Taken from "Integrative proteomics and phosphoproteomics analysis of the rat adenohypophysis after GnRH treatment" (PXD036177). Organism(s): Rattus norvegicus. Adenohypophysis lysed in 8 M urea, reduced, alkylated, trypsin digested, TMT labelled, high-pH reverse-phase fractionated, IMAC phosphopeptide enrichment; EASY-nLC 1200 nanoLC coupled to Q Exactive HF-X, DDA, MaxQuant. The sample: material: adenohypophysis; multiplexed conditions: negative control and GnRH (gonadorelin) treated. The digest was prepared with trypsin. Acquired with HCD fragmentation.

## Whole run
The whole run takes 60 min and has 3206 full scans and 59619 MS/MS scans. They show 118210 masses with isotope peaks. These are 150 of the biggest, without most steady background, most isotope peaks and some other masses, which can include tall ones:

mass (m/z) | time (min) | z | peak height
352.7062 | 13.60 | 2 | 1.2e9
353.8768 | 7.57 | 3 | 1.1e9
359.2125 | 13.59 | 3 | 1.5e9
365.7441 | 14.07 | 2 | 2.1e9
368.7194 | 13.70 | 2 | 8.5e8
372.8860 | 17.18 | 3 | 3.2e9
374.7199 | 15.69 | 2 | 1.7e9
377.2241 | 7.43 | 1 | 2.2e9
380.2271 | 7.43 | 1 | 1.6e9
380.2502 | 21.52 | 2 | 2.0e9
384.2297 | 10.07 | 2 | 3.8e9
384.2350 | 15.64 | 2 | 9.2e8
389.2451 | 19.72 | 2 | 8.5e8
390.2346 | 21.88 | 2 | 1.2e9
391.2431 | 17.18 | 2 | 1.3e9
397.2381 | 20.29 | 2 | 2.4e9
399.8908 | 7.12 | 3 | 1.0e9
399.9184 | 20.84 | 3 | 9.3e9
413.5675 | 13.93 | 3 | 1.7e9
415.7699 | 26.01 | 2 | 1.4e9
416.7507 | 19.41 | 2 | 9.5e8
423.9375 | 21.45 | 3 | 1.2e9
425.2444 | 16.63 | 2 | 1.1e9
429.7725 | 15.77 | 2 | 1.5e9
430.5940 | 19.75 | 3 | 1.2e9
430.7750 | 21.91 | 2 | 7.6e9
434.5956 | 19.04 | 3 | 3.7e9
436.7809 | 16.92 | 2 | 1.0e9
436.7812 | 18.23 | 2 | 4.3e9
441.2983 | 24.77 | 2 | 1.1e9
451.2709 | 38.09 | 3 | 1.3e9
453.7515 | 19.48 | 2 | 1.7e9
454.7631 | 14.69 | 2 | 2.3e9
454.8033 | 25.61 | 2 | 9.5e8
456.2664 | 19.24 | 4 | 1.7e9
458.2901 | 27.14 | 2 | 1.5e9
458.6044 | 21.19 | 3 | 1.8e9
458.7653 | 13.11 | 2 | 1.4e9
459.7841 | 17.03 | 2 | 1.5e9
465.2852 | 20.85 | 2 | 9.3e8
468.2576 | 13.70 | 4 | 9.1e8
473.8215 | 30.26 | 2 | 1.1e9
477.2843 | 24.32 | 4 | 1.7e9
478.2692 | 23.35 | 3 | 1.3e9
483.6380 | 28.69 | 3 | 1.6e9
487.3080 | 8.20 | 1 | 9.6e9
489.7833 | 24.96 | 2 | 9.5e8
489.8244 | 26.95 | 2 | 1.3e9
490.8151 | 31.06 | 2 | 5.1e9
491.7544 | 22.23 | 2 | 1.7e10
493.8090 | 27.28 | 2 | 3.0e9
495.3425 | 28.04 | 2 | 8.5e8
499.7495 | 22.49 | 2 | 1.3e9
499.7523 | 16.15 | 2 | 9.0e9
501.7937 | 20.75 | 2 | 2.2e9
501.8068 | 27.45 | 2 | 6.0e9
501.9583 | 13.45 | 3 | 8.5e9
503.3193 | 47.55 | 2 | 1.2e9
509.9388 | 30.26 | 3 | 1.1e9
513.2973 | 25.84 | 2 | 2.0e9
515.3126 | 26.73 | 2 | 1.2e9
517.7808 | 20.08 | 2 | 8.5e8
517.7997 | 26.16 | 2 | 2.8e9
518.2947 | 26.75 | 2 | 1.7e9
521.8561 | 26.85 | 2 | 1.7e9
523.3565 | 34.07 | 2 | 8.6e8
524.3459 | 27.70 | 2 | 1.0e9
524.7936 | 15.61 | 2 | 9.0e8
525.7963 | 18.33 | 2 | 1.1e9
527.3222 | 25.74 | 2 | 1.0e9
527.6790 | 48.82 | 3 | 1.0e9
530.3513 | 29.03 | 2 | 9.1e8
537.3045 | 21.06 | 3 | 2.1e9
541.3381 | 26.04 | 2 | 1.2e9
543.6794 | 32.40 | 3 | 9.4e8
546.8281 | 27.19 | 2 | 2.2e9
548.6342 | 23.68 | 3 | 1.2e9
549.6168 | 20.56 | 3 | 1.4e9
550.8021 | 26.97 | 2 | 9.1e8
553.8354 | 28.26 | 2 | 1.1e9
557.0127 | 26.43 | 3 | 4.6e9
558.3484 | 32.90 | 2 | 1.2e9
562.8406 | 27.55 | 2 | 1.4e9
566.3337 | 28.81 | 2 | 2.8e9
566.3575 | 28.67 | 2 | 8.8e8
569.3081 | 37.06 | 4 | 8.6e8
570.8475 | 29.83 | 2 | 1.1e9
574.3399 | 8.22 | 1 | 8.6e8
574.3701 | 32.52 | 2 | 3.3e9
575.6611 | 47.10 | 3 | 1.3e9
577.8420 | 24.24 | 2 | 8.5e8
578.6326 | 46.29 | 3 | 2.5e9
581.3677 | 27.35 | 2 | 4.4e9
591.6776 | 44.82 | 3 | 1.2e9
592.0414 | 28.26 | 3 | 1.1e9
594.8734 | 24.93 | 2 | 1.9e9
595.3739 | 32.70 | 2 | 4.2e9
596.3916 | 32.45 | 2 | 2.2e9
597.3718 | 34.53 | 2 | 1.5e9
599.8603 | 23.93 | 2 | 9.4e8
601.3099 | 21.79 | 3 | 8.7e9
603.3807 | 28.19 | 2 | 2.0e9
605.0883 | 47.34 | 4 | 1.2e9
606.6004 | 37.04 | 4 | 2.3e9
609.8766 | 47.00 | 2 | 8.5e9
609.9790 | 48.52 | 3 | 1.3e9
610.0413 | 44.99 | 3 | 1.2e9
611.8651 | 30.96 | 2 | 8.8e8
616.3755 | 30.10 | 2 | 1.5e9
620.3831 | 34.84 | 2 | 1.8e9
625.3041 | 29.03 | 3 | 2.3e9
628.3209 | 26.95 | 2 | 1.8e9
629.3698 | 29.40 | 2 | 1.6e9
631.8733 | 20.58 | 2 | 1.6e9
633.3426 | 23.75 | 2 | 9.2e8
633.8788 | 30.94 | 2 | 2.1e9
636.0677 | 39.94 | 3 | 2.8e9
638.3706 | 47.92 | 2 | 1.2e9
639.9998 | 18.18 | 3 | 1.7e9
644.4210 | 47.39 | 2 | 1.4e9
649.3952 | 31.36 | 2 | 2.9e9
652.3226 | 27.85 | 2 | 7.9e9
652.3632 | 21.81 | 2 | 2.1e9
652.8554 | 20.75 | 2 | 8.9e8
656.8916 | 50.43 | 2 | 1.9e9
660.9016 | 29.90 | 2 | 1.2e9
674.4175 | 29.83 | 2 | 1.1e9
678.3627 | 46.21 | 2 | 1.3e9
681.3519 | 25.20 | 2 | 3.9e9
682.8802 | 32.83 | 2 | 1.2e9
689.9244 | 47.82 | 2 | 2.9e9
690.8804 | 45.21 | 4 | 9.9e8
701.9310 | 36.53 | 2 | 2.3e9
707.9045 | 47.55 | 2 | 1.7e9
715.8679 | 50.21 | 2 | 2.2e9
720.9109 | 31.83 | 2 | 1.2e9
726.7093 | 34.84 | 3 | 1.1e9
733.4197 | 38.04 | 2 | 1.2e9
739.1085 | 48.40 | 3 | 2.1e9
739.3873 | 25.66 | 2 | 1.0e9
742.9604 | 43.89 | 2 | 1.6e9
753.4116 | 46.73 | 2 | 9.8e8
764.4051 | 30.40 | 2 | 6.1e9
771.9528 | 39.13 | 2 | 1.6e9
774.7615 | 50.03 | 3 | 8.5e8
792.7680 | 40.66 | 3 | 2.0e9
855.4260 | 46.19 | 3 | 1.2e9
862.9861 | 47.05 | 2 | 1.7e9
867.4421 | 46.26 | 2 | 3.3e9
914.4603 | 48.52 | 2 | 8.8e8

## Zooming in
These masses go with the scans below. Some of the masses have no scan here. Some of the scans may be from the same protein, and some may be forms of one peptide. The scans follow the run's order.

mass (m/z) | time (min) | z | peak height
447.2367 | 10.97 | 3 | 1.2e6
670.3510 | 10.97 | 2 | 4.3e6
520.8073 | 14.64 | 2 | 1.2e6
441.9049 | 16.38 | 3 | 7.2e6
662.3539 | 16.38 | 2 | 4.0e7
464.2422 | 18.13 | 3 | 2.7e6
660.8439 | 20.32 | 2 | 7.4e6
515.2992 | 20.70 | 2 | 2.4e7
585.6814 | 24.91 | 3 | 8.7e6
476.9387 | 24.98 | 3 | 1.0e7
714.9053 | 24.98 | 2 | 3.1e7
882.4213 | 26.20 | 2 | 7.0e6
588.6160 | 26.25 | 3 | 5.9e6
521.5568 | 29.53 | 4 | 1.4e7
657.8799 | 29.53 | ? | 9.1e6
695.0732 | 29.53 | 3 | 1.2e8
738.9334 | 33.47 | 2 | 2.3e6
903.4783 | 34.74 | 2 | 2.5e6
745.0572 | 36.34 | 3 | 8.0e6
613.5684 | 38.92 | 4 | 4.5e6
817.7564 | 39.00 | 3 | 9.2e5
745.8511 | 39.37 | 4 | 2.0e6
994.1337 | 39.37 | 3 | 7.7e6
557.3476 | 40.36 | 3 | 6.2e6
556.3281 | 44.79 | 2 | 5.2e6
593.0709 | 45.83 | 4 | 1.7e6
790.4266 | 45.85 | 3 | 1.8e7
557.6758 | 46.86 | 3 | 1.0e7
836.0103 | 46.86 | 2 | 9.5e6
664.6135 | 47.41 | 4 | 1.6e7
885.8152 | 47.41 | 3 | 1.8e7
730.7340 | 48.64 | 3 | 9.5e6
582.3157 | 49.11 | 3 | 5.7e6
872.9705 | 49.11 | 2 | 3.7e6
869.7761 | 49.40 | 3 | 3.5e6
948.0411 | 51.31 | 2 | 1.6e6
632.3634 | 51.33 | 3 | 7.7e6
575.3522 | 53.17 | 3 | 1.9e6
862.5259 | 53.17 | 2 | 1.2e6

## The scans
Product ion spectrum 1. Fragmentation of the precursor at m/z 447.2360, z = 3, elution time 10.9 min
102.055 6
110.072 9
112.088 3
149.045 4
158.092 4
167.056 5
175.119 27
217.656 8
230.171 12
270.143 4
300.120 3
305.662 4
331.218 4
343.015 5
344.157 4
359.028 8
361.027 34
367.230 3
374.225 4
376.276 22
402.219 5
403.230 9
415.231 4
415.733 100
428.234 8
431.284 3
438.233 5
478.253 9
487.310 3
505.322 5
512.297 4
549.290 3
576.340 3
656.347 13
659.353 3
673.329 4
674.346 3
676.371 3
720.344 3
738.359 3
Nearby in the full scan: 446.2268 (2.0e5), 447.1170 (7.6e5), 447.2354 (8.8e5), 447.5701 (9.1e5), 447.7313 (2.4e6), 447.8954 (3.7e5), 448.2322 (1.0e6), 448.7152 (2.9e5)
Best candidate: [+229.1629]-TM[+15.9949]ADGNEK[+229.1629]
Chance of being right: 90%
Fragment ions: {"imm E": 102.06, "cleaved tag": 230.17, "b1": 331.22, "y1": 376.28, "b2": 478.25, "y2-H2O": 487.31, "y2": 505.32, "b3": 549.29, "y4-NH3": 659.35}

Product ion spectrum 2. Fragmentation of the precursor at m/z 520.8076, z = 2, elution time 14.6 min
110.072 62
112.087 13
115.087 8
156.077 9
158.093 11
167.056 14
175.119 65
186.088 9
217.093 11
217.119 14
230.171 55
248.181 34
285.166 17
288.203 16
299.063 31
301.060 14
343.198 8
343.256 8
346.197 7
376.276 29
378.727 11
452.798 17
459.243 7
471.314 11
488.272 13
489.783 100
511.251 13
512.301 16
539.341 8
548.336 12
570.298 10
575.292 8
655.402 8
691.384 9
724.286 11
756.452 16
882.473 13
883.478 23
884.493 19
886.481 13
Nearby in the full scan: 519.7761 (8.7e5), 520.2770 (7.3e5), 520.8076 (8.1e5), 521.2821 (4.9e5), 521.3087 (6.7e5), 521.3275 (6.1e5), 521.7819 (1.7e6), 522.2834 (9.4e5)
Best candidate: [+229.1629]-LQPSPNR
Chance of being right: 90%
Fragment ions: {"imm R-NH3": 112.09, "y1-NH3": 158.09, "y1": 175.12, "cleaved tag": 230.17, "b1": 343.26, "b2": 471.31, "prec-NH3(2+)": 512.30, "y5": 570.30, "b4": 655.40}

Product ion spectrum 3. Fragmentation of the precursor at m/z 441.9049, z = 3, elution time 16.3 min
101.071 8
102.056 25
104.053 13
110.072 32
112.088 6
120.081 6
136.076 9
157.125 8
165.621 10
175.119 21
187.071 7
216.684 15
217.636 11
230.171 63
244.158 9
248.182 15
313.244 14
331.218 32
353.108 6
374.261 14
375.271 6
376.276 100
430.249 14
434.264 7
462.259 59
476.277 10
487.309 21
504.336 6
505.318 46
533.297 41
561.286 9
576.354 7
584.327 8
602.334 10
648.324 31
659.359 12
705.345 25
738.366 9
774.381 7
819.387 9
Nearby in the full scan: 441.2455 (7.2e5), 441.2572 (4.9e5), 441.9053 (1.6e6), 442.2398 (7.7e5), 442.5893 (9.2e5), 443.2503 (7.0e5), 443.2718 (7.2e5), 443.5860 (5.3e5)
Compared with scan 1, the neutral mass is about 15.99 Da lighter. The peaks in common include that scan's b1, y1 and y2. Moved by the same mass: scan 1's b2 to 462.26, b3 to 533.30.
Best candidate: [+229.1629]-TMADGNEK[+229.1629]
Chance of being right: 99%
Fragment ions: {"imm E": 102.06, "imm M": 104.05, "internal-AD": 187.07, "cleaved tag": 230.17, "y2-H2O(2+)": 244.16, "b1": 331.22, "y1": 376.28, "a2": 434.26, "b2": 462.26, "y2-H2O": 487.31, "y2": 505.32, "b3": 533.30, "y3-NH3": 602.33, "b4": 648.32, "y4-NH3": 659.36, "b5": 705.35, "y5-NH3": 774.38, "b6": 819.39}

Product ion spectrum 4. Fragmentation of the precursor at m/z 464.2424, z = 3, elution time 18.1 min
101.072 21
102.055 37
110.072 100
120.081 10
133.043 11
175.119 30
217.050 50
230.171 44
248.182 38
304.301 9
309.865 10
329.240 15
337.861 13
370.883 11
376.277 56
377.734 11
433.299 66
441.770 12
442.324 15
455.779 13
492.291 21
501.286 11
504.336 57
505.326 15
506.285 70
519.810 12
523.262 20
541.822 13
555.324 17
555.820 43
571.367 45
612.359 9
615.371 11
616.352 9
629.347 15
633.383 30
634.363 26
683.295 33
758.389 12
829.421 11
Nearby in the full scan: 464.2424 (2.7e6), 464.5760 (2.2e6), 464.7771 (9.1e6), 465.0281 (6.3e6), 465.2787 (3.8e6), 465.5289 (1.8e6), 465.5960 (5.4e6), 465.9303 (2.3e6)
Best candidate: [+229.1629]-VIEHC[+57.0215]SNFR
Chance of being right: 99%
Fragment ions: {"imm E": 102.06, "imm H": 110.07, "imm F": 120.08, "imm C(cam)": 133.04, "y1": 175.12, "cleaved tag": 230.17, "b1": 329.24, "b2": 442.32, "y4": 523.26, "b3": 571.37, "y5": 683.30}

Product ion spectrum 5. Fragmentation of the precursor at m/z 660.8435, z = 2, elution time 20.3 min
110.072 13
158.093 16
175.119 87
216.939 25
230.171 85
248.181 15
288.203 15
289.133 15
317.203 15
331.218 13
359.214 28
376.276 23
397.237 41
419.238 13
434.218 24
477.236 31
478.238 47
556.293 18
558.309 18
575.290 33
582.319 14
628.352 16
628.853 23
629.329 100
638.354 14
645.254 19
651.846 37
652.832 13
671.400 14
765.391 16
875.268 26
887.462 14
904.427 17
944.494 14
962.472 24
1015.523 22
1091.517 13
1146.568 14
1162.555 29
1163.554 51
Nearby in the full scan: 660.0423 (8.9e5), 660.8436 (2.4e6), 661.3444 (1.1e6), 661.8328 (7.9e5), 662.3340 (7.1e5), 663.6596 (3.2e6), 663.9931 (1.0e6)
Best candidate: [+229.1629]-EAQISEGAMR
Chance of being right: 99%
Fragment ions: {"y1-NH3": 158.09, "y1": 175.12, "cleaved tag": 230.17, "y2-NH3": 289.13, "a1": 331.22, "b1": 359.21, "y4": 434.22, "b3": 558.31, "prec-H2O(2+)": 651.85, "b4": 671.40, "b6": 887.46, "b7": 944.49, "y9": 962.47, "b8": 1015.52, "b9": 1146.57}

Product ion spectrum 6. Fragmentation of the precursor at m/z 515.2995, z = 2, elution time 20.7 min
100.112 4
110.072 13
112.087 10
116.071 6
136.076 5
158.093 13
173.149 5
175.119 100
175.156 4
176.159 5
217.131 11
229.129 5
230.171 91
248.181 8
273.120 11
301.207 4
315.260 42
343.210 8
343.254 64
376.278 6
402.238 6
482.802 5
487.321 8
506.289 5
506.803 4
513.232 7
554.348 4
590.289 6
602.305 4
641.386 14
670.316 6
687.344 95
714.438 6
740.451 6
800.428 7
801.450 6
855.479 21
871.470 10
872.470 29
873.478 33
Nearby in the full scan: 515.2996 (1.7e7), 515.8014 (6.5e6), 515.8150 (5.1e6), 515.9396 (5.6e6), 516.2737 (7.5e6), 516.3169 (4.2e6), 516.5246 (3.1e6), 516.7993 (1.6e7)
Best candidate: [+229.1629]-LPGGSVDR
Chance of being right: 95%
Fragment ions: {"imm R-NH3": 112.09, "y1-NH3": 158.09, "y1": 175.12, "cleaved tag": 230.17, "y2-NH3": 273.12, "a1": 315.26, "b1": 343.25, "prec-H2O(2+)": 506.29, "internal-PGGSVD": 513.23, "b4": 554.35, "y6": 590.29, "b5": 641.39, "y7-NH3": 670.32, "y7": 687.34, "b6": 740.45, "b7": 855.48}

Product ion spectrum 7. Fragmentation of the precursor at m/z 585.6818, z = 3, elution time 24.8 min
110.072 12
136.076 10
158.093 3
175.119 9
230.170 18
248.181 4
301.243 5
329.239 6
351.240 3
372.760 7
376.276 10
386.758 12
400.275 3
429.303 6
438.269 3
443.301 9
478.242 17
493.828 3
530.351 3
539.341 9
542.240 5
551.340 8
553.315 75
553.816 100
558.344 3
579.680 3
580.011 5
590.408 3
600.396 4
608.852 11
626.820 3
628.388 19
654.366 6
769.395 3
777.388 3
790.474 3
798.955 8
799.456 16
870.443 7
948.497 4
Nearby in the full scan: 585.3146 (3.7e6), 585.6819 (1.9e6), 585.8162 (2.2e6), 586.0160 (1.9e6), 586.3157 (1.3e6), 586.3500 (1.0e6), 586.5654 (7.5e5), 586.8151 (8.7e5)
Best candidate: [+229.1629]-K[+229.1629]NAITDDYK[+229.1629]
Chance of being right: 99%
Fragment ions: {"imm Y": 136.08, "cleaved tag": 230.17, "b2(2+)": 351.24, "y1": 376.28, "b3(2+)": 386.76, "b4(2+)": 443.30, "b5(2+)": 493.83, "y2": 539.34, "b6(2+)": 551.34, "prec-H2O(3+)": 579.68, "prec-NH3(3+)": 580.01, "b7(2+)": 608.85, "y3": 654.37, "y4": 769.40, "y5": 870.44}

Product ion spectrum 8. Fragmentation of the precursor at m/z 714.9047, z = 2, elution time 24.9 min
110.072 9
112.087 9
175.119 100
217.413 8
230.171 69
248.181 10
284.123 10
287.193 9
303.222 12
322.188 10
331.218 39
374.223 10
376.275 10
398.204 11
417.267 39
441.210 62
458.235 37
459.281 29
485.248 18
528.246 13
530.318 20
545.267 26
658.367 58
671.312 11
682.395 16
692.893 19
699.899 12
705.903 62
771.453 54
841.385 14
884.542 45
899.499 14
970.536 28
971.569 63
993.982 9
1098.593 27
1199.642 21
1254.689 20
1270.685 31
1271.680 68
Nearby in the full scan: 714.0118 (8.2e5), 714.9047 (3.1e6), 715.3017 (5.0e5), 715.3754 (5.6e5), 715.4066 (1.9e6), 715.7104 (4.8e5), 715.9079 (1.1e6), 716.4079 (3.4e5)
Best candidate: [+229.1629]-TQAQLLSPGER
Chance of being right: 99%
Fragment ions: {"imm R-NH3": 112.09, "y1": 175.12, "cleaved tag": 230.17, "internal-PGE": 284.12, "a1": 303.22, "b1": 331.22, "y4-NH3": 441.21, "y4": 458.24, "b2": 459.28, "y5-NH3": 528.25, "b3": 530.32, "y5": 545.27, "b4": 658.37, "prec-H2O(2+)": 705.90, "b5": 771.45, "b6": 884.54, "y8": 899.50, "y9": 970.54, "b7": 971.57, "y10": 1098.59, "b10": 1254.69}

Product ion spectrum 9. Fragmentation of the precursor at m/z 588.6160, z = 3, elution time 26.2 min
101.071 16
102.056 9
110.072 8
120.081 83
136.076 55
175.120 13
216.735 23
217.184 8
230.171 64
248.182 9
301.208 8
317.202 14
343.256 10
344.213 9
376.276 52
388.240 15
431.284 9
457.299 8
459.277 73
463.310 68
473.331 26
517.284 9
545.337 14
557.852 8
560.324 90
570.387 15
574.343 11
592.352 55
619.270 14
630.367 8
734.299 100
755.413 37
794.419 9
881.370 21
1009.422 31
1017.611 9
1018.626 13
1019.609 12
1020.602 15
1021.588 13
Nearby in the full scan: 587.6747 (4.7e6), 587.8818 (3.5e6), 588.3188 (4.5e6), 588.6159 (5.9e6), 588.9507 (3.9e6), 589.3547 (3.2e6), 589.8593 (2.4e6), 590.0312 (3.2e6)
Best candidate: [+229.1629]-NC[+57.0215]N[+0.9840]DFQYESK[+229.1629]
Chance of being right: 95%
Fragment ions: {"imm Q": 101.07, "imm E": 102.06, "imm F": 120.08, "imm Y": 136.08, "cleaved tag": 230.17, "b1": 344.21, "y1": 376.28, "y2": 463.31, "y3-H2O": 574.34, "y3": 592.35, "b3": 619.27, "b4": 734.30, "y4": 755.41, "b5": 881.37, "b6": 1009.42}

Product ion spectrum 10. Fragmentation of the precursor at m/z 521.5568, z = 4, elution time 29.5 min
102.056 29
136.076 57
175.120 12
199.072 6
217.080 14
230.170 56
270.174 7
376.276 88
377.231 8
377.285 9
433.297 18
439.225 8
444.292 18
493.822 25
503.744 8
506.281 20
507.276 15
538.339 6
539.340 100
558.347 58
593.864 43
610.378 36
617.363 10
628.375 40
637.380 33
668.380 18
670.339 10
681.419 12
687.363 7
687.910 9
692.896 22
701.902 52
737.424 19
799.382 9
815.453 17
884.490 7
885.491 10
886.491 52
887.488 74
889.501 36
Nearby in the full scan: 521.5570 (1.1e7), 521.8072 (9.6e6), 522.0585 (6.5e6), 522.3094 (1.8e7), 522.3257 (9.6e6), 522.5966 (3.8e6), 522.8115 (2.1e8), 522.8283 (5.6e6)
Best candidate: [+229.1629]-K[+229.1629]NSVVEASEAAYK[+229.1629]
Chance of being right: 99%
Fragment ions: {"imm E": 102.06, "imm Y": 136.08, "cleaved tag": 230.17, "y2(2+)": 270.17, "y1": 376.28, "b4(2+)": 444.29, "b5(2+)": 493.82, "y2": 539.34, "b6(2+)": 558.35, "b7(2+)": 593.86, "y3": 610.38, "b8-H2O(2+)": 628.38, "b8(2+)": 637.38, "y4": 681.42, "b9-H2O(2+)": 692.90, "b9(2+)": 701.90, "b10(2+)": 737.42}

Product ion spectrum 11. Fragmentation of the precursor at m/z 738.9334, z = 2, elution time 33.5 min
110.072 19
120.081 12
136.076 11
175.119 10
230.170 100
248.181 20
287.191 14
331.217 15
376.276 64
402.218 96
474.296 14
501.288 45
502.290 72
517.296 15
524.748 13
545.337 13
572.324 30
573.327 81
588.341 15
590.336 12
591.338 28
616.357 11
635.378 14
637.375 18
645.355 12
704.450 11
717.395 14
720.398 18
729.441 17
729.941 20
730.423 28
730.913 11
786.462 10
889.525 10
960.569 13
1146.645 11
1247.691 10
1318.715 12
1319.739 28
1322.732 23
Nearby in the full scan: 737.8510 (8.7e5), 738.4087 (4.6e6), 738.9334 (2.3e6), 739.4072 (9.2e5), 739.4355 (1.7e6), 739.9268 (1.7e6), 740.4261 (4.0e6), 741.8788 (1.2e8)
Best candidate: [+229.1629]-TWAGQGASLK[+229.1629]
Chance of being right: 99%
Fragment ions: {"cleaved tag": 230.17, "b1": 331.22, "y1": 376.28, "b2": 517.30, "b4": 645.36, "y5": 704.45, "prec-NH3(2+)": 730.42, "y7": 889.53, "y8": 960.57, "y9": 1146.65}

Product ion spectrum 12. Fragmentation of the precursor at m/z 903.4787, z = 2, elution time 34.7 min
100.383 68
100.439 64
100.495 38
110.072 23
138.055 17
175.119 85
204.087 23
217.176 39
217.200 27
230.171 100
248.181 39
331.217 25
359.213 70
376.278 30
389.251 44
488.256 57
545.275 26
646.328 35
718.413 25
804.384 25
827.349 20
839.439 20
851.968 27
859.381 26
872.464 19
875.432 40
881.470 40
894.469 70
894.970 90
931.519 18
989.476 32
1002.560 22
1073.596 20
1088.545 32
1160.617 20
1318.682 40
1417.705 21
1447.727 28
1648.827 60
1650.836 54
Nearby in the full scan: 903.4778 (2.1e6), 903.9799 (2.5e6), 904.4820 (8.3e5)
Best candidate: no reliable match

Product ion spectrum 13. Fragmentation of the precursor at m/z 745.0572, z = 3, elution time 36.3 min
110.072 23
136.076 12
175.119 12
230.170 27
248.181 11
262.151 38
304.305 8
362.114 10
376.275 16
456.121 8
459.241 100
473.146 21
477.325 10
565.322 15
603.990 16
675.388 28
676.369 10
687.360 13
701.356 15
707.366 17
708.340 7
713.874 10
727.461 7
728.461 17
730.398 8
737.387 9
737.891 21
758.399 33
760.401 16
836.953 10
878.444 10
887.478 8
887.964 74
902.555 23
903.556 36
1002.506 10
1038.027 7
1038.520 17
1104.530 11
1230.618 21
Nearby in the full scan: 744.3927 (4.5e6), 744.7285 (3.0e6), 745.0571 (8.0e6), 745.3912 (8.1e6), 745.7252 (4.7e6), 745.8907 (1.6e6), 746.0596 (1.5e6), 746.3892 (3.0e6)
Best candidate: no reliable match

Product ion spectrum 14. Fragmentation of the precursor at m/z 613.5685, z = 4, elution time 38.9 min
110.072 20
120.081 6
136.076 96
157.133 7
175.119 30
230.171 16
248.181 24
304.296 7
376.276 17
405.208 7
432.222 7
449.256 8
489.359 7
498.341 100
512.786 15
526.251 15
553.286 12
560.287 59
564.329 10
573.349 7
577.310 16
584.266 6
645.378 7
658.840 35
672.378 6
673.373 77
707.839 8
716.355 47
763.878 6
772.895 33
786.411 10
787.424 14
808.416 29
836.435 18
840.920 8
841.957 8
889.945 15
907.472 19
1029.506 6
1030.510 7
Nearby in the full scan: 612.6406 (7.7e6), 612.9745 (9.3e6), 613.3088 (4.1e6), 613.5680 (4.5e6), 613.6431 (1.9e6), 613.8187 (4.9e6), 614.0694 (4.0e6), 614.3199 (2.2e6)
Best candidate: [+229.1629]-DSQLYALDYETLTRPHSGR
Chance of being right: 99%
Fragment ions: {"imm H": 110.07, "imm Y": 136.08, "y1": 175.12, "cleaved tag": 230.17, "y9(2+)": 512.79, "y5": 553.29, "b3": 560.29, "y10(2+)": 577.31, "a4": 645.38, "y11(2+)": 658.84, "b4": 673.37, "y12-NH3(2+)": 707.84, "y12(2+)": 716.36, "y13(2+)": 772.90, "y14(2+)": 808.42, "b5": 836.44, "y15(2+)": 889.95, "b6": 907.47}

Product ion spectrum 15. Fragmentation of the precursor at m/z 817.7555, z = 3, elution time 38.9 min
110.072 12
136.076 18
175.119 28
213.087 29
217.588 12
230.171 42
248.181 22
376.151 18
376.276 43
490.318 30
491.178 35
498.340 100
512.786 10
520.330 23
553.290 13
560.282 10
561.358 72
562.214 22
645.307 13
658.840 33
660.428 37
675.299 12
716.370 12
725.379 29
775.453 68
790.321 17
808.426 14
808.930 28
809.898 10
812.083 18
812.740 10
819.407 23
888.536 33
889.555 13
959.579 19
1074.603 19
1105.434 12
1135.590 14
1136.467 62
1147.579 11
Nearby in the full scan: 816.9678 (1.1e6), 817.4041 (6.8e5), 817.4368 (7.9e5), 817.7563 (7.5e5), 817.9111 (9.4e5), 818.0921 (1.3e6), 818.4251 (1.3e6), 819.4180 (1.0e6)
Same neutral mass as scan 14, in a different charge state and at about the same time. Shared peaks include that scan's b3, y1, y5, y9(2+), y11(2+) and y14(2+).
Best candidate: [+229.1629]-DSQLYALDYETLTRPHSGR
Chance of being right: 90%
Fragment ions: {"imm H": 110.07, "imm Y": 136.08, "y1": 175.12, "cleaved tag": 230.17, "y9(2+)": 512.79, "y5": 553.29, "b3": 560.28, "y11(2+)": 658.84, "y14(2+)": 808.43, "prec-NH3(3+)": 812.08, "b5-NH3": 819.41, "b8": 1135.59}

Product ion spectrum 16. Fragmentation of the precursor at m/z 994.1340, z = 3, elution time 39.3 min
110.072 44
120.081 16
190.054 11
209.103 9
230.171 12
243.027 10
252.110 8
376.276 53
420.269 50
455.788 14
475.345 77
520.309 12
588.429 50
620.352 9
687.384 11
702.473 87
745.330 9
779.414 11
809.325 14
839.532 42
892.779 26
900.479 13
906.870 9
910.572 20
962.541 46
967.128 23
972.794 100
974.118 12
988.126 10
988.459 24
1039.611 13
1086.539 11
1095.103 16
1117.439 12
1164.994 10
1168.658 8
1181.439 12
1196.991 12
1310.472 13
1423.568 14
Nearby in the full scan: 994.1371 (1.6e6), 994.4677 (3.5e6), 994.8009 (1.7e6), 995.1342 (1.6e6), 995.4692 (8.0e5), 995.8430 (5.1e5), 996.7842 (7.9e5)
Best candidate: [+42.0106]-M[+15.9949]DGYQRPC[+57.0215]DEIGFNAEEAHNIVK[+229.1629]
Chance of being right: 99%
Fragment ions: {"imm H": 110.07, "imm F": 120.08, "b1": 190.05, "internal-AH": 209.10, "cleaved tag": 230.17, "internal-HN": 252.11, "y1": 376.28, "y5(2+)": 420.27, "y6(2+)": 455.79, "y2": 475.35, "y7(2+)": 520.31, "y3": 588.43, "y9(2+)": 620.35, "y4": 702.47, "b6-CH4SO": 745.33, "y12(2+)": 779.41, "b6": 809.33, "y5": 839.53, "y21(3+)": 892.78, "y14(2+)": 900.48, "b15(2+)": 906.87, "y6": 910.57, "prec-CH4SO(3+)": 972.79, "prec-H2O(3+)": 988.13, "prec-NH3(3+)": 988.46, "y7": 1039.61, "y17(2+)": 1086.54, "b9-CH4SO": 1117.44, "y8": 1168.66, "b9": 1181.44, "b20(2+)": 1196.99, "b10": 1310.47, "b11": 1423.57}

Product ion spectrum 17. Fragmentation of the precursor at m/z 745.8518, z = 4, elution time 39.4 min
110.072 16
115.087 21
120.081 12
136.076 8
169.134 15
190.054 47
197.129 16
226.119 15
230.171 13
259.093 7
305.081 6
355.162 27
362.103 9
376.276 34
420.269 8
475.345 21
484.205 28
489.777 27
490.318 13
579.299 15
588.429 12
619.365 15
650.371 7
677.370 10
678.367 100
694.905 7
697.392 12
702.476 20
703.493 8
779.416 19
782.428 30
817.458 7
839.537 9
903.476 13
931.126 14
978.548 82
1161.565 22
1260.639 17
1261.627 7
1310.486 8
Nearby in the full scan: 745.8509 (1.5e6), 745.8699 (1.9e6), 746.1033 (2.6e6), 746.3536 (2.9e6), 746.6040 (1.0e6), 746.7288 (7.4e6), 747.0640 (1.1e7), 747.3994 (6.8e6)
Same neutral mass as scan 16, at another charge and at about the same time. The peaks in common include scan 16's b10, y1, y2, y3, y4, y5, y5(2+) and y12(2+).
Best candidate: [+42.0106]-M[+15.9949]DGYQRPC[+57.0215]DEIGFNAEEAHNIVK[+229.1629]
Chance of being right: 99%
Fragment ions: {"imm H": 110.07, "imm F": 120.08, "imm Y": 136.08, "b1": 190.05, "cleaved tag": 230.17, "b2": 305.08, "b3": 362.10, "y1": 376.28, "y5(2+)": 420.27, "y2": 475.35, "y3": 588.43, "y10(2+)": 677.37, "y4": 702.48, "y12(2+)": 779.42, "y5": 839.54, "y22(3+)": 931.13, "b10": 1310.49}
Further peaks fit a co-eluting peptide: [+229.1629]-EGYVPQEEVPVYENK[+229.1629], charge 3, m/z 746.73; its peaks: y2 490.32, b3 579.30, y3 619.37, b4 678.37, y4 782.43, b6 903.48, y6 978.55, b8 1161.57, b9 1260.64

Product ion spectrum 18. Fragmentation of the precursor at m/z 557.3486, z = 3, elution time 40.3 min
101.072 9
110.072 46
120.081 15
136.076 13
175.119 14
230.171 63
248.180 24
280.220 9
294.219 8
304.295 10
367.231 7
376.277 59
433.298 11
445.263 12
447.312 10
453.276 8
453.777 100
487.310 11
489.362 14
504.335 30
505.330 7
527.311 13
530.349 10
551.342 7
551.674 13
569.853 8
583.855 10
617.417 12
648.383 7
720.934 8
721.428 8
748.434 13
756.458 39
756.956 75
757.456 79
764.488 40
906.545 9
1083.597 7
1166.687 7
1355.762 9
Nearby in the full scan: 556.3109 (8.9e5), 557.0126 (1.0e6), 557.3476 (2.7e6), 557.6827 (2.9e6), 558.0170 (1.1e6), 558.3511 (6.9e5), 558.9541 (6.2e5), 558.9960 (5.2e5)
Best candidate: [+229.1629]-K[+229.1629]FGDFIQK[+229.1629]
Chance of being right: 99%
Fragment ions: {"imm Q": 101.07, "imm F": 120.08, "cleaved tag": 230.17, "b1(2+)": 294.22, "y1": 376.28, "b4-NH3(2+)": 445.26, "b4(2+)": 453.78, "y2-NH3": 487.31, "y2": 504.34, "b5(2+)": 527.31, "prec-H2O(3+)": 551.34, "prec-NH3(3+)": 551.67, "b6(2+)": 583.86, "y3": 617.42, "y4": 764.49, "b4": 906.55, "y7": 1083.60, "b6": 1166.69}

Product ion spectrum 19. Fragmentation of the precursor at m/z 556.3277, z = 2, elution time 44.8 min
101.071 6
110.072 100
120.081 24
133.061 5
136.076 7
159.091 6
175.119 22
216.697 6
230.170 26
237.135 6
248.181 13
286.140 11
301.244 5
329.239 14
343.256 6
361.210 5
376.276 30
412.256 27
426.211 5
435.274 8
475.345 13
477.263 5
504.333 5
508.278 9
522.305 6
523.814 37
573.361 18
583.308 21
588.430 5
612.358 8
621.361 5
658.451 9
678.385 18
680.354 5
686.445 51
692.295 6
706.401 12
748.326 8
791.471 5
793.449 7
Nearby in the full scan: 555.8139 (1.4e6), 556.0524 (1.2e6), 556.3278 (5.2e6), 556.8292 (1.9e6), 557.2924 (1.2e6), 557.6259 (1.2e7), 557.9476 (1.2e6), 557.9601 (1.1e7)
Best candidate: [+229.1629]-VPFIHVGN
Chance of being right: 95%
Fragment ions: {"imm H": 110.07, "imm F": 120.08, "y1": 133.06, "cleaved tag": 230.17, "internal-HV": 237.14, "a1": 301.24, "b1": 329.24, "b5(2+)": 412.26, "y4": 426.21, "b3": 573.36, "a4": 658.45, "b4": 686.45}

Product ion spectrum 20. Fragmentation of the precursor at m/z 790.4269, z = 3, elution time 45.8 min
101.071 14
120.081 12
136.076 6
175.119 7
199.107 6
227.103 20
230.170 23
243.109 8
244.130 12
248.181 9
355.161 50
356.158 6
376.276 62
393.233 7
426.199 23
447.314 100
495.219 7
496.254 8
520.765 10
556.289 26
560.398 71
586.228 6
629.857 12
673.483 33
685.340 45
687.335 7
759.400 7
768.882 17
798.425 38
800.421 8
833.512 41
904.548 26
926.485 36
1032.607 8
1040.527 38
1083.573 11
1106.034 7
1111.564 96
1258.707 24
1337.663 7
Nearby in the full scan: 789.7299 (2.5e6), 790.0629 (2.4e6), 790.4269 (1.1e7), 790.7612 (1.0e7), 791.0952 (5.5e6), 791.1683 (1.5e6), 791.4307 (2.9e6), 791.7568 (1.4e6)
Best candidate: [+229.1629]-YYEIQNAPEQAC[+57.0215]LLAK[+229.1629]
Chance of being right: 99%
Fragment ions: {"imm Q": 101.07, "imm Y": 136.08, "internal-PE-CO": 199.11, "internal-PE": 227.10, "cleaved tag": 230.17, "internal-QN": 243.11, "internal-PEQ": 355.16, "y1": 376.28, "b1": 393.23, "internal-APEQ": 426.20, "y2": 447.31, "y3": 560.40, "internal-PEQAC[+57.0215]": 586.23, "y9(2+)": 629.86, "y4": 673.48, "b3": 685.34, "b4": 798.43, "y5": 833.51, "y6": 904.55, "b5": 926.49, "y7": 1032.61, "b6": 1040.53, "a7": 1083.57, "b7": 1111.56, "y9": 1258.71, "b9": 1337.66}

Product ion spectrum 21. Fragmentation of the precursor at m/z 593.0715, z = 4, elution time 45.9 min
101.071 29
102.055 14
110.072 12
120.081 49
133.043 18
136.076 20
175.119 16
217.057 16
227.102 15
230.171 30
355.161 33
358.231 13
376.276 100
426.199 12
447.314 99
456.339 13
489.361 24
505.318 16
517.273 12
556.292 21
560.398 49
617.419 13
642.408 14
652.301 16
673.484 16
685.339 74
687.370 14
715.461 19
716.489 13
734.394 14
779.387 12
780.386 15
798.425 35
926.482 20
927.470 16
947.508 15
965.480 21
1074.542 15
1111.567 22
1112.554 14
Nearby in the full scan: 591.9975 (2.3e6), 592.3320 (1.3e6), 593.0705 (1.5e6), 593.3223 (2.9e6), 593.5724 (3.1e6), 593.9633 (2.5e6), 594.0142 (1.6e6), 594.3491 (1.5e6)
Same neutral mass as scan 20, at another charge and at about the same time. The peaks in common include scan 20's b3, b4, b5, b7, y1, y2, y3 and y4.
Best candidate: [+229.1629]-YYEIQNAPEQAC[+57.0215]LLAK[+229.1629]
Chance of being right: 99%
Fragment ions: {"imm Q": 101.07, "imm E": 102.06, "imm C(cam)": 133.04, "imm Y": 136.08, "internal-PE": 227.10, "cleaved tag": 230.17, "internal-PEQ": 355.16, "y1": 376.28, "internal-APEQ": 426.20, "y2": 447.31, "b2": 556.29, "y3": 560.40, "y4": 673.48, "b3": 685.34, "b4": 798.43, "b5": 926.48, "b7": 1111.57}

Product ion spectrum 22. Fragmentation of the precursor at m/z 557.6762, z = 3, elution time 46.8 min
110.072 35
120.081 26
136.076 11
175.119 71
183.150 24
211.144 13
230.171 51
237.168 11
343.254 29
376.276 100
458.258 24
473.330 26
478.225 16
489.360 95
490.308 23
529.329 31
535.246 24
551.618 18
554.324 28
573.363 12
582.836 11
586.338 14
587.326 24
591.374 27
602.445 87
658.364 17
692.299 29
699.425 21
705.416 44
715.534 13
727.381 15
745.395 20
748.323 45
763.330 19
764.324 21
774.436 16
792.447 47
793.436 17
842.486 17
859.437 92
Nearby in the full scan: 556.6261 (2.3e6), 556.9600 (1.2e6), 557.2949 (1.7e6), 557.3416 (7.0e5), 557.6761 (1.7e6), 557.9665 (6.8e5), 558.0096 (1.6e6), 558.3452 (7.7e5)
Best candidate: [+229.1629]-IEDASNPLLLK[+229.1629]
Chance of being right: 99%
Fragment ions: {"cleaved tag": 230.17, "b1": 343.25, "y1": 376.28, "y2": 489.36, "b3": 587.33, "y3": 602.45, "b4": 658.36, "y4": 715.53, "b5-H2O": 727.38, "b5": 745.40, "b6": 859.44}

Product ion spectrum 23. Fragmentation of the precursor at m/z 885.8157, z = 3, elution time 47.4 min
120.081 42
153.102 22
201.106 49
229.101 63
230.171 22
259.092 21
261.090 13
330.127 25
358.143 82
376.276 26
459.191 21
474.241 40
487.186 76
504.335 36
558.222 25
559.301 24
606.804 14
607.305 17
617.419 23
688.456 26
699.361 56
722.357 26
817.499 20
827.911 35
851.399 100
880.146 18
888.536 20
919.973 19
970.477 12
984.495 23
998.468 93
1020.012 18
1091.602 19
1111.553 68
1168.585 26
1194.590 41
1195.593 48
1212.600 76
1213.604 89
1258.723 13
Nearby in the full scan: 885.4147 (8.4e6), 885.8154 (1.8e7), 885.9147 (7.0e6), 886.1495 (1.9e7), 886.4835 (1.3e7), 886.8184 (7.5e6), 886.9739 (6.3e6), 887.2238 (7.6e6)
Best candidate: [+229.1629]-EDIRPEEIADQELAEAIQK[+229.1629]
Chance of being right: 99%
Fragment ions: {"cleaved tag": 230.17, "y1": 376.28, "b2": 474.24, "y2": 504.34, "y3": 617.42, "y4": 688.46, "b10(2+)": 699.36, "y5": 817.50, "b12(2+)": 827.91, "prec-NH3(3+)": 880.15, "y6": 888.54, "b14(2+)": 919.97, "b15(2+)": 984.50, "b16(2+)": 1020.01, "y17(2+)": 1091.60, "y9": 1258.72}

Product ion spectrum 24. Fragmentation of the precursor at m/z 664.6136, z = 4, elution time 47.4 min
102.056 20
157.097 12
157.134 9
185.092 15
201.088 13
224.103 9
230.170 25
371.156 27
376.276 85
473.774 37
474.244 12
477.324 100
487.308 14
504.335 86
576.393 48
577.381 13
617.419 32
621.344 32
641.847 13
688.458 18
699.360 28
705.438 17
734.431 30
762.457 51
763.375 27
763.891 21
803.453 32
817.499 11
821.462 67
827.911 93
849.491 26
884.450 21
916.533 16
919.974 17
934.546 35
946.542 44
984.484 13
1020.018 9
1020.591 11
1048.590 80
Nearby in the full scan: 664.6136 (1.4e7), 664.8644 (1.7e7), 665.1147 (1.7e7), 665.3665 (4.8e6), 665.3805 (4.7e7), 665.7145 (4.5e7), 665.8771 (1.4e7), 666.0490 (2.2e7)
Same neutral mass as scan 23, in a different charge state and at about the same time. Shared peaks include that scan's b14(2+), b15(2+), b16(2+), y1, y2, y3, y4 and y5.
Best candidate: [+229.1629]-EDIRPEEIADQELAEAIQK[+229.1629]
Chance of being right: 99%
Fragment ions: {"imm E": 102.06, "internal-AE": 201.09, "cleaved tag": 230.17, "y1": 376.28, "b2": 474.24, "y2-NH3": 487.31, "y2": 504.34, "y3": 617.42, "y9-NH3(2+)": 621.34, "b9(2+)": 641.85, "y4": 688.46, "b10(2+)": 699.36, "y5": 817.50, "b12(2+)": 827.91, "b13(2+)": 884.45, "b14(2+)": 919.97, "b15(2+)": 984.48, "b16(2+)": 1020.02}

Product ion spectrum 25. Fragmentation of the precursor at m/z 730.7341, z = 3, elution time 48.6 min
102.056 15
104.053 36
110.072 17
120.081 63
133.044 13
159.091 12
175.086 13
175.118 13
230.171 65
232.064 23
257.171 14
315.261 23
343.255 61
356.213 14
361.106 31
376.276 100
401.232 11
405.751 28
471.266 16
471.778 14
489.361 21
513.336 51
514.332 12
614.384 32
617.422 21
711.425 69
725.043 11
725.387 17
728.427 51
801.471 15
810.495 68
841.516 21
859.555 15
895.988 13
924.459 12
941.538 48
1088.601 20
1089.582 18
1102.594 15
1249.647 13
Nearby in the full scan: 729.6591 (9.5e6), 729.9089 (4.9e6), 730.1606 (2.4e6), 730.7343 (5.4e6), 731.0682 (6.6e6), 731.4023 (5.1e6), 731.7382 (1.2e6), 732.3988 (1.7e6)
Best candidate: [+229.1629]-LPAAEVMFC[+57.0215]TLNTHK[+229.1629]
Chance of being right: 99%
Fragment ions: {"imm E": 102.06, "imm M": 104.05, "imm H": 110.07, "imm F": 120.08, "imm C(cam)": 133.04, "cleaved tag": 230.17, "y2(2+)": 257.17, "a1": 315.26, "b1": 343.26, "y1": 376.28, "y6(2+)": 471.78, "y2": 513.34, "y3": 614.38, "b5": 711.43, "y4": 728.43, "b6": 810.50, "y5": 841.52, "b7": 941.54, "b8": 1088.60, "y7": 1102.59, "y8": 1249.65}

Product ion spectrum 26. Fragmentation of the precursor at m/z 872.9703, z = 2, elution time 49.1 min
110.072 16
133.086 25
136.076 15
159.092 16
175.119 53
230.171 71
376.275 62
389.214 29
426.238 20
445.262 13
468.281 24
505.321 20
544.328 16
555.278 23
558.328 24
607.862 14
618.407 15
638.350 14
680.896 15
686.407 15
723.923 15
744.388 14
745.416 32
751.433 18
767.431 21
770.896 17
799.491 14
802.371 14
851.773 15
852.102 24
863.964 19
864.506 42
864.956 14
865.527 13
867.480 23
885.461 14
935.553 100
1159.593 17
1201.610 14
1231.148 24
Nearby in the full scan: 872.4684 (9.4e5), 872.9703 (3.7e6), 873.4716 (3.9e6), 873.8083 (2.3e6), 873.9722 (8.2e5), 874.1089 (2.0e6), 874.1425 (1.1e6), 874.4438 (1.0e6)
Best candidate: [+229.1629]-NTVAAIEEALDVDR
Chance of being right: 90%
Fragment ions: {"y1": 175.12, "cleaved tag": 230.17, "y3": 389.21, "b2": 445.26, "b3": 544.33, "b5": 686.41, "b6": 799.49, "prec-H2O(2+)": 863.96, "y11": 1201.61}

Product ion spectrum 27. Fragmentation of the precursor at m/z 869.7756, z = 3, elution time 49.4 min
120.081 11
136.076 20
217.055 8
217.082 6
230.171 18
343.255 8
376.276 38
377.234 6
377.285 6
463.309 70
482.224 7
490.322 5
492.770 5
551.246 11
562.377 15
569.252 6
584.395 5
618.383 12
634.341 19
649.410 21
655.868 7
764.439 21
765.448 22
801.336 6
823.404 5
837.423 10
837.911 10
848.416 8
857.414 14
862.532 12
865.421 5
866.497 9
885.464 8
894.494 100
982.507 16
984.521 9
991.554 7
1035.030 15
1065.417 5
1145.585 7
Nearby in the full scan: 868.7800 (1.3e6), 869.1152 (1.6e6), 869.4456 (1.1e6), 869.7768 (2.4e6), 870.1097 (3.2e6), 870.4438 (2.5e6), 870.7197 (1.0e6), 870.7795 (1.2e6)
Best candidate: [+229.1629]-LFQFEPPGTESYSMDSVSK[+229.1629]
Chance of being right: 99%
Fragment ions: {"imm F": 120.08, "imm Y": 136.08, "internal-ES": 217.08, "cleaved tag": 230.17, "b1": 343.26, "y1": 376.28, "y2": 463.31, "internal-PPGTE": 482.22, "b2": 490.32, "y3": 562.38, "b3": 618.38, "y4": 649.41, "y5": 764.44, "b4": 765.45, "y14-H2O(2+)": 848.42, "y14(2+)": 857.41, "a5": 866.50, "b5": 894.49, "y7": 982.51, "b6": 991.55}

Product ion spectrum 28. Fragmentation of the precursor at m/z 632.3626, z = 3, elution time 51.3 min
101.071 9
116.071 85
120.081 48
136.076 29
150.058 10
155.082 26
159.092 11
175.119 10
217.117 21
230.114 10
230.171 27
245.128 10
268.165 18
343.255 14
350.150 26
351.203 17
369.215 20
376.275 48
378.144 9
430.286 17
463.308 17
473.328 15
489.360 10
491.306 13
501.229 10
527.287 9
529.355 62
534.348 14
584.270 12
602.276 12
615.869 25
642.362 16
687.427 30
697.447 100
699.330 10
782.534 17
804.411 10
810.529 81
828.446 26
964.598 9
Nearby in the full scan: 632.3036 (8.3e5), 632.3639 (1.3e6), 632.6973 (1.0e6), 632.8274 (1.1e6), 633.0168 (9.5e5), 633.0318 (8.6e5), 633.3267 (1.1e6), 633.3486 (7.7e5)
Best candidate: [+229.1629]-ISVPALPGLTPSSTQTP
Chance of being right: 99%
Fragment ions: {"imm Q": 101.07, "y1": 116.07, "internal-PG": 155.08, "y2": 217.12, "internal-TQ": 230.11, "cleaved tag": 230.17, "internal-VPA": 268.17, "b1": 343.26, "internal-PGLT": 369.22, "b2": 430.29, "internal-PSSTQ": 501.23, "b3": 529.36, "y6-H2O": 602.28, "b5": 697.45, "y7-H2O": 699.33, "a6": 782.53, "b6": 810.53, "b8": 964.60}

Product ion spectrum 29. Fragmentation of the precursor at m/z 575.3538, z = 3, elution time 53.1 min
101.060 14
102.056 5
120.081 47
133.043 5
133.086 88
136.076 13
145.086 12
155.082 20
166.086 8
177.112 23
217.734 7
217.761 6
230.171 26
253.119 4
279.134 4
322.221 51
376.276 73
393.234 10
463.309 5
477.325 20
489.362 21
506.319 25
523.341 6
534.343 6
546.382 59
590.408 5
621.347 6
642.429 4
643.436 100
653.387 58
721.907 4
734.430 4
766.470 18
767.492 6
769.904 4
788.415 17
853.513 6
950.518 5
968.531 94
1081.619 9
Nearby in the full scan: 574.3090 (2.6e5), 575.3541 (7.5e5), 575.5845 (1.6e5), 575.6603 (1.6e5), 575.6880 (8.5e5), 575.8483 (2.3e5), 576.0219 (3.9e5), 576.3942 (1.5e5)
Best candidate: [+229.1629]-YLFLSDLPGIK[+229.1629]
Chance of being right: 99%
Fragment ions: {"imm F": 120.08, "imm Y": 136.08, "internal-PG": 155.08, "cleaved tag": 230.17, "y4(2+)": 322.22, "y1": 376.28, "b1": 393.23, "y2": 489.36, "b2": 506.32, "y3": 546.38, "y4": 643.44, "b3": 653.39, "b4": 766.47, "b6-H2O": 950.52, "b6": 968.53, "b7": 1081.62}

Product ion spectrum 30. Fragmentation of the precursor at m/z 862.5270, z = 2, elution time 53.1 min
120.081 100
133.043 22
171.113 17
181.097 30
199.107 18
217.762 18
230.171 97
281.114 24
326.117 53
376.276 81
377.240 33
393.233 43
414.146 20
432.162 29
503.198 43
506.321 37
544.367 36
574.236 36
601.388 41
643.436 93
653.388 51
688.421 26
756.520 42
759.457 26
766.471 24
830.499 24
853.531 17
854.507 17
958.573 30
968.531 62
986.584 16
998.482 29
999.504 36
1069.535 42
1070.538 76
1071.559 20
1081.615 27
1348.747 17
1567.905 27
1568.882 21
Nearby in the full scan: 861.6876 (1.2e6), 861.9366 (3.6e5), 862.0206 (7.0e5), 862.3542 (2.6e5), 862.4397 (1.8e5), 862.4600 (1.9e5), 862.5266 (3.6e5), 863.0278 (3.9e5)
The same neutral mass as scan 29, in a different charge state and at about the same time. The peaks in common include scan 29's b1, b2, b3, b4, b6, b7, y1 and y4.
Best candidate: [+229.1629]-YLFLSDLPGIK[+229.1629]
Chance of being right: 99%
Fragment ions: {"imm F": 120.08, "internal-GI": 171.11, "cleaved tag": 230.17, "y1": 376.28, "b1": 393.23, "b2": 506.32, "y4": 643.44, "b3": 653.39, "y5": 756.52, "b4": 766.47, "y7": 958.57, "b6": 968.53, "b7": 1081.62}

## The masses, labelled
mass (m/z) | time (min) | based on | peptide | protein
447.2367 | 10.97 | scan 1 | [+229.1629]-TM[+15.9949]ADGNEK[+229.1629] | Ywhah
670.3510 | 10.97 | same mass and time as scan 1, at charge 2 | [+229.1629]-TM[+15.9949]ADGNEK[+229.1629] | Ywhah
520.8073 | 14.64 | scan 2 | [+229.1629]-LQPSPNR | Asap2
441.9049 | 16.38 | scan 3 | [+229.1629]-TMADGNEK[+229.1629] | Ywhah
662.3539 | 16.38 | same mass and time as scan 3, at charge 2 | [+229.1629]-TMADGNEK[+229.1629] | Ywhah
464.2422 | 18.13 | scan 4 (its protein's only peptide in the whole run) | [+229.1629]-VIEHC[+57.0215]SNFR | Zer1 (rests on one peptide)
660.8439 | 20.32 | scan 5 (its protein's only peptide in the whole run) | [+229.1629]-EAQISEGAMR | Lamc2 (rests on one peptide)
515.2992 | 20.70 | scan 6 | [+229.1629]-LPGGSVDR | Dmac2l
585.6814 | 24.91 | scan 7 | [+229.1629]-K[+229.1629]NAITDDYK[+229.1629] | Mapkapk2
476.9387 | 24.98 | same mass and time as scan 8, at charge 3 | [+229.1629]-TQAQLLSPGER | Ddi2
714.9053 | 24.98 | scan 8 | [+229.1629]-TQAQLLSPGER | Ddi2
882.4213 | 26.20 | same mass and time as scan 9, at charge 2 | [+229.1629]-NC[+57.0215]N[+0.9840]DFQYESK[+229.1629] | Ywhah
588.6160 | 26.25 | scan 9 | [+229.1629]-NC[+57.0215]N[+0.9840]DFQYESK[+229.1629] | Ywhah
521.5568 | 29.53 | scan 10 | [+229.1629]-K[+229.1629]NSVVEASEAAYK[+229.1629] | Ywhah
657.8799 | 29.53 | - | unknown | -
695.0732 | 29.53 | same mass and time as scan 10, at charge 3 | [+229.1629]-K[+229.1629]NSVVEASEAAYK[+229.1629] | Ywhah
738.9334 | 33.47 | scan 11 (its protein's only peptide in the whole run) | [+229.1629]-TWAGQGASLK[+229.1629] | Dhx37 (rests on one peptide)
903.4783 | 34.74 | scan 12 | unknown | -
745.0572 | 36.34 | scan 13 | unknown | -
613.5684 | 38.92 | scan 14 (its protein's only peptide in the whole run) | [+229.1629]-DSQLYALDYETLTRPHSGR | Mrps34 (rests on one peptide)
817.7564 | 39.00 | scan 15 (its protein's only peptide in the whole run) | [+229.1629]-DSQLYALDYETLTRPHSGR | Mrps34 (rests on one peptide)
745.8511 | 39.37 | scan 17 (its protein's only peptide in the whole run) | [+42.0106]-M[+15.9949]DGYQRPC[+57.0215]DEIGFNAEEAHNIVK[+229.1629] | Dynlt3 (rests on one peptide)
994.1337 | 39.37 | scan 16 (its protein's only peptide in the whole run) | [+42.0106]-M[+15.9949]DGYQRPC[+57.0215]DEIGFNAEEAHNIVK[+229.1629] | Dynlt3 (rests on one peptide)
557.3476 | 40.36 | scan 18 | [+229.1629]-K[+229.1629]FGDFIQK[+229.1629] | Aldh1l2
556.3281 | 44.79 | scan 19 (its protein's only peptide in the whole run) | [+229.1629]-VPFIHVGN | Mtx2 (rests on one peptide)
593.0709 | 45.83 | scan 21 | [+229.1629]-YYEIQNAPEQAC[+57.0215]LLAK[+229.1629] | Ywhah
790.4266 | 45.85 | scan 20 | [+229.1629]-YYEIQNAPEQAC[+57.0215]LLAK[+229.1629] | Ywhah
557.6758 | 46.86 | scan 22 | [+229.1629]-IEDASNPLLLK[+229.1629] | Mapkapk2
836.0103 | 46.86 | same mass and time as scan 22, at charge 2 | [+229.1629]-IEDASNPLLLK[+229.1629] | Mapkapk2
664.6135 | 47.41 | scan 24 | [+229.1629]-EDIRPEEIADQELAEAIQK[+229.1629] | Ddi2
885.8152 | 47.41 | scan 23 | [+229.1629]-EDIRPEEIADQELAEAIQK[+229.1629] | Ddi2
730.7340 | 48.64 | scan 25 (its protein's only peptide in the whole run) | [+229.1629]-LPAAEVMFC[+57.0215]TLNTHK[+229.1629] | Gipc1 (rests on one peptide)
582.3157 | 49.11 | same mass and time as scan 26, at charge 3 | [+229.1629]-NTVAAIEEALDVDR | Asap2
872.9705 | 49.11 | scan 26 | [+229.1629]-NTVAAIEEALDVDR | Asap2
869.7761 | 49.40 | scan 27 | [+229.1629]-LFQFEPPGTESYSMDSVSK[+229.1629] | Acy3
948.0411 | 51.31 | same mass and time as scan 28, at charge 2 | [+229.1629]-ISVPALPGLTPSSTQTP | Acy3
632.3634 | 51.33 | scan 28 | [+229.1629]-ISVPALPGLTPSSTQTP | Acy3
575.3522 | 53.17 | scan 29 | [+229.1629]-YLFLSDLPGIK[+229.1629] | Dmac2l
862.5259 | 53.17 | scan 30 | [+229.1629]-YLFLSDLPGIK[+229.1629] | Dmac2l

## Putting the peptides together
- Scans 1, 3, 9, 10, 20 and 21: 4 peptides of 14-3-3 protein eta (Ywhah, P68511). These scans cover residues 70-77, 111-120, 143-155 and 183-198 of its 246 residues.
- Scans 2 and 26: 2 peptides of ArfGAP with SH3 domain, ankyrin repeat and PH domain 2 (Asap2, A0A8I6GLF1). These scans cover residues 35-48 and 712-718 of its 1003 residues.
- Scans 6, 29 and 30: 2 peptides of ATP synthase subunit s, mitochondrial (Dmac2l, Q5XIM4). These scans cover residues 77-84 and 167-177 of its 200 residues.
- Scans 7 and 22: 2 peptides of non-specific serine/threonine protein kinase (Mapkapk2, Q80ZF4). These scans cover residues 42-50 and 361-371 of its 386 residues.
- Scans 8, 23 and 24: 2 peptides of DNA damage inducible 1 homolog 2 (Ddi2, A0A8I5Y0Y2). These scans cover residues 115-125 and 371-389 of its 986 residues.
- Scans 27 and 28: 2 peptides of N-acyl-aromatic-L-amino acid amidohydrolase (carboxylate-forming) (Acy3, Q5M876). These scans cover residues 154-172 and 303-319 of its 319 residues.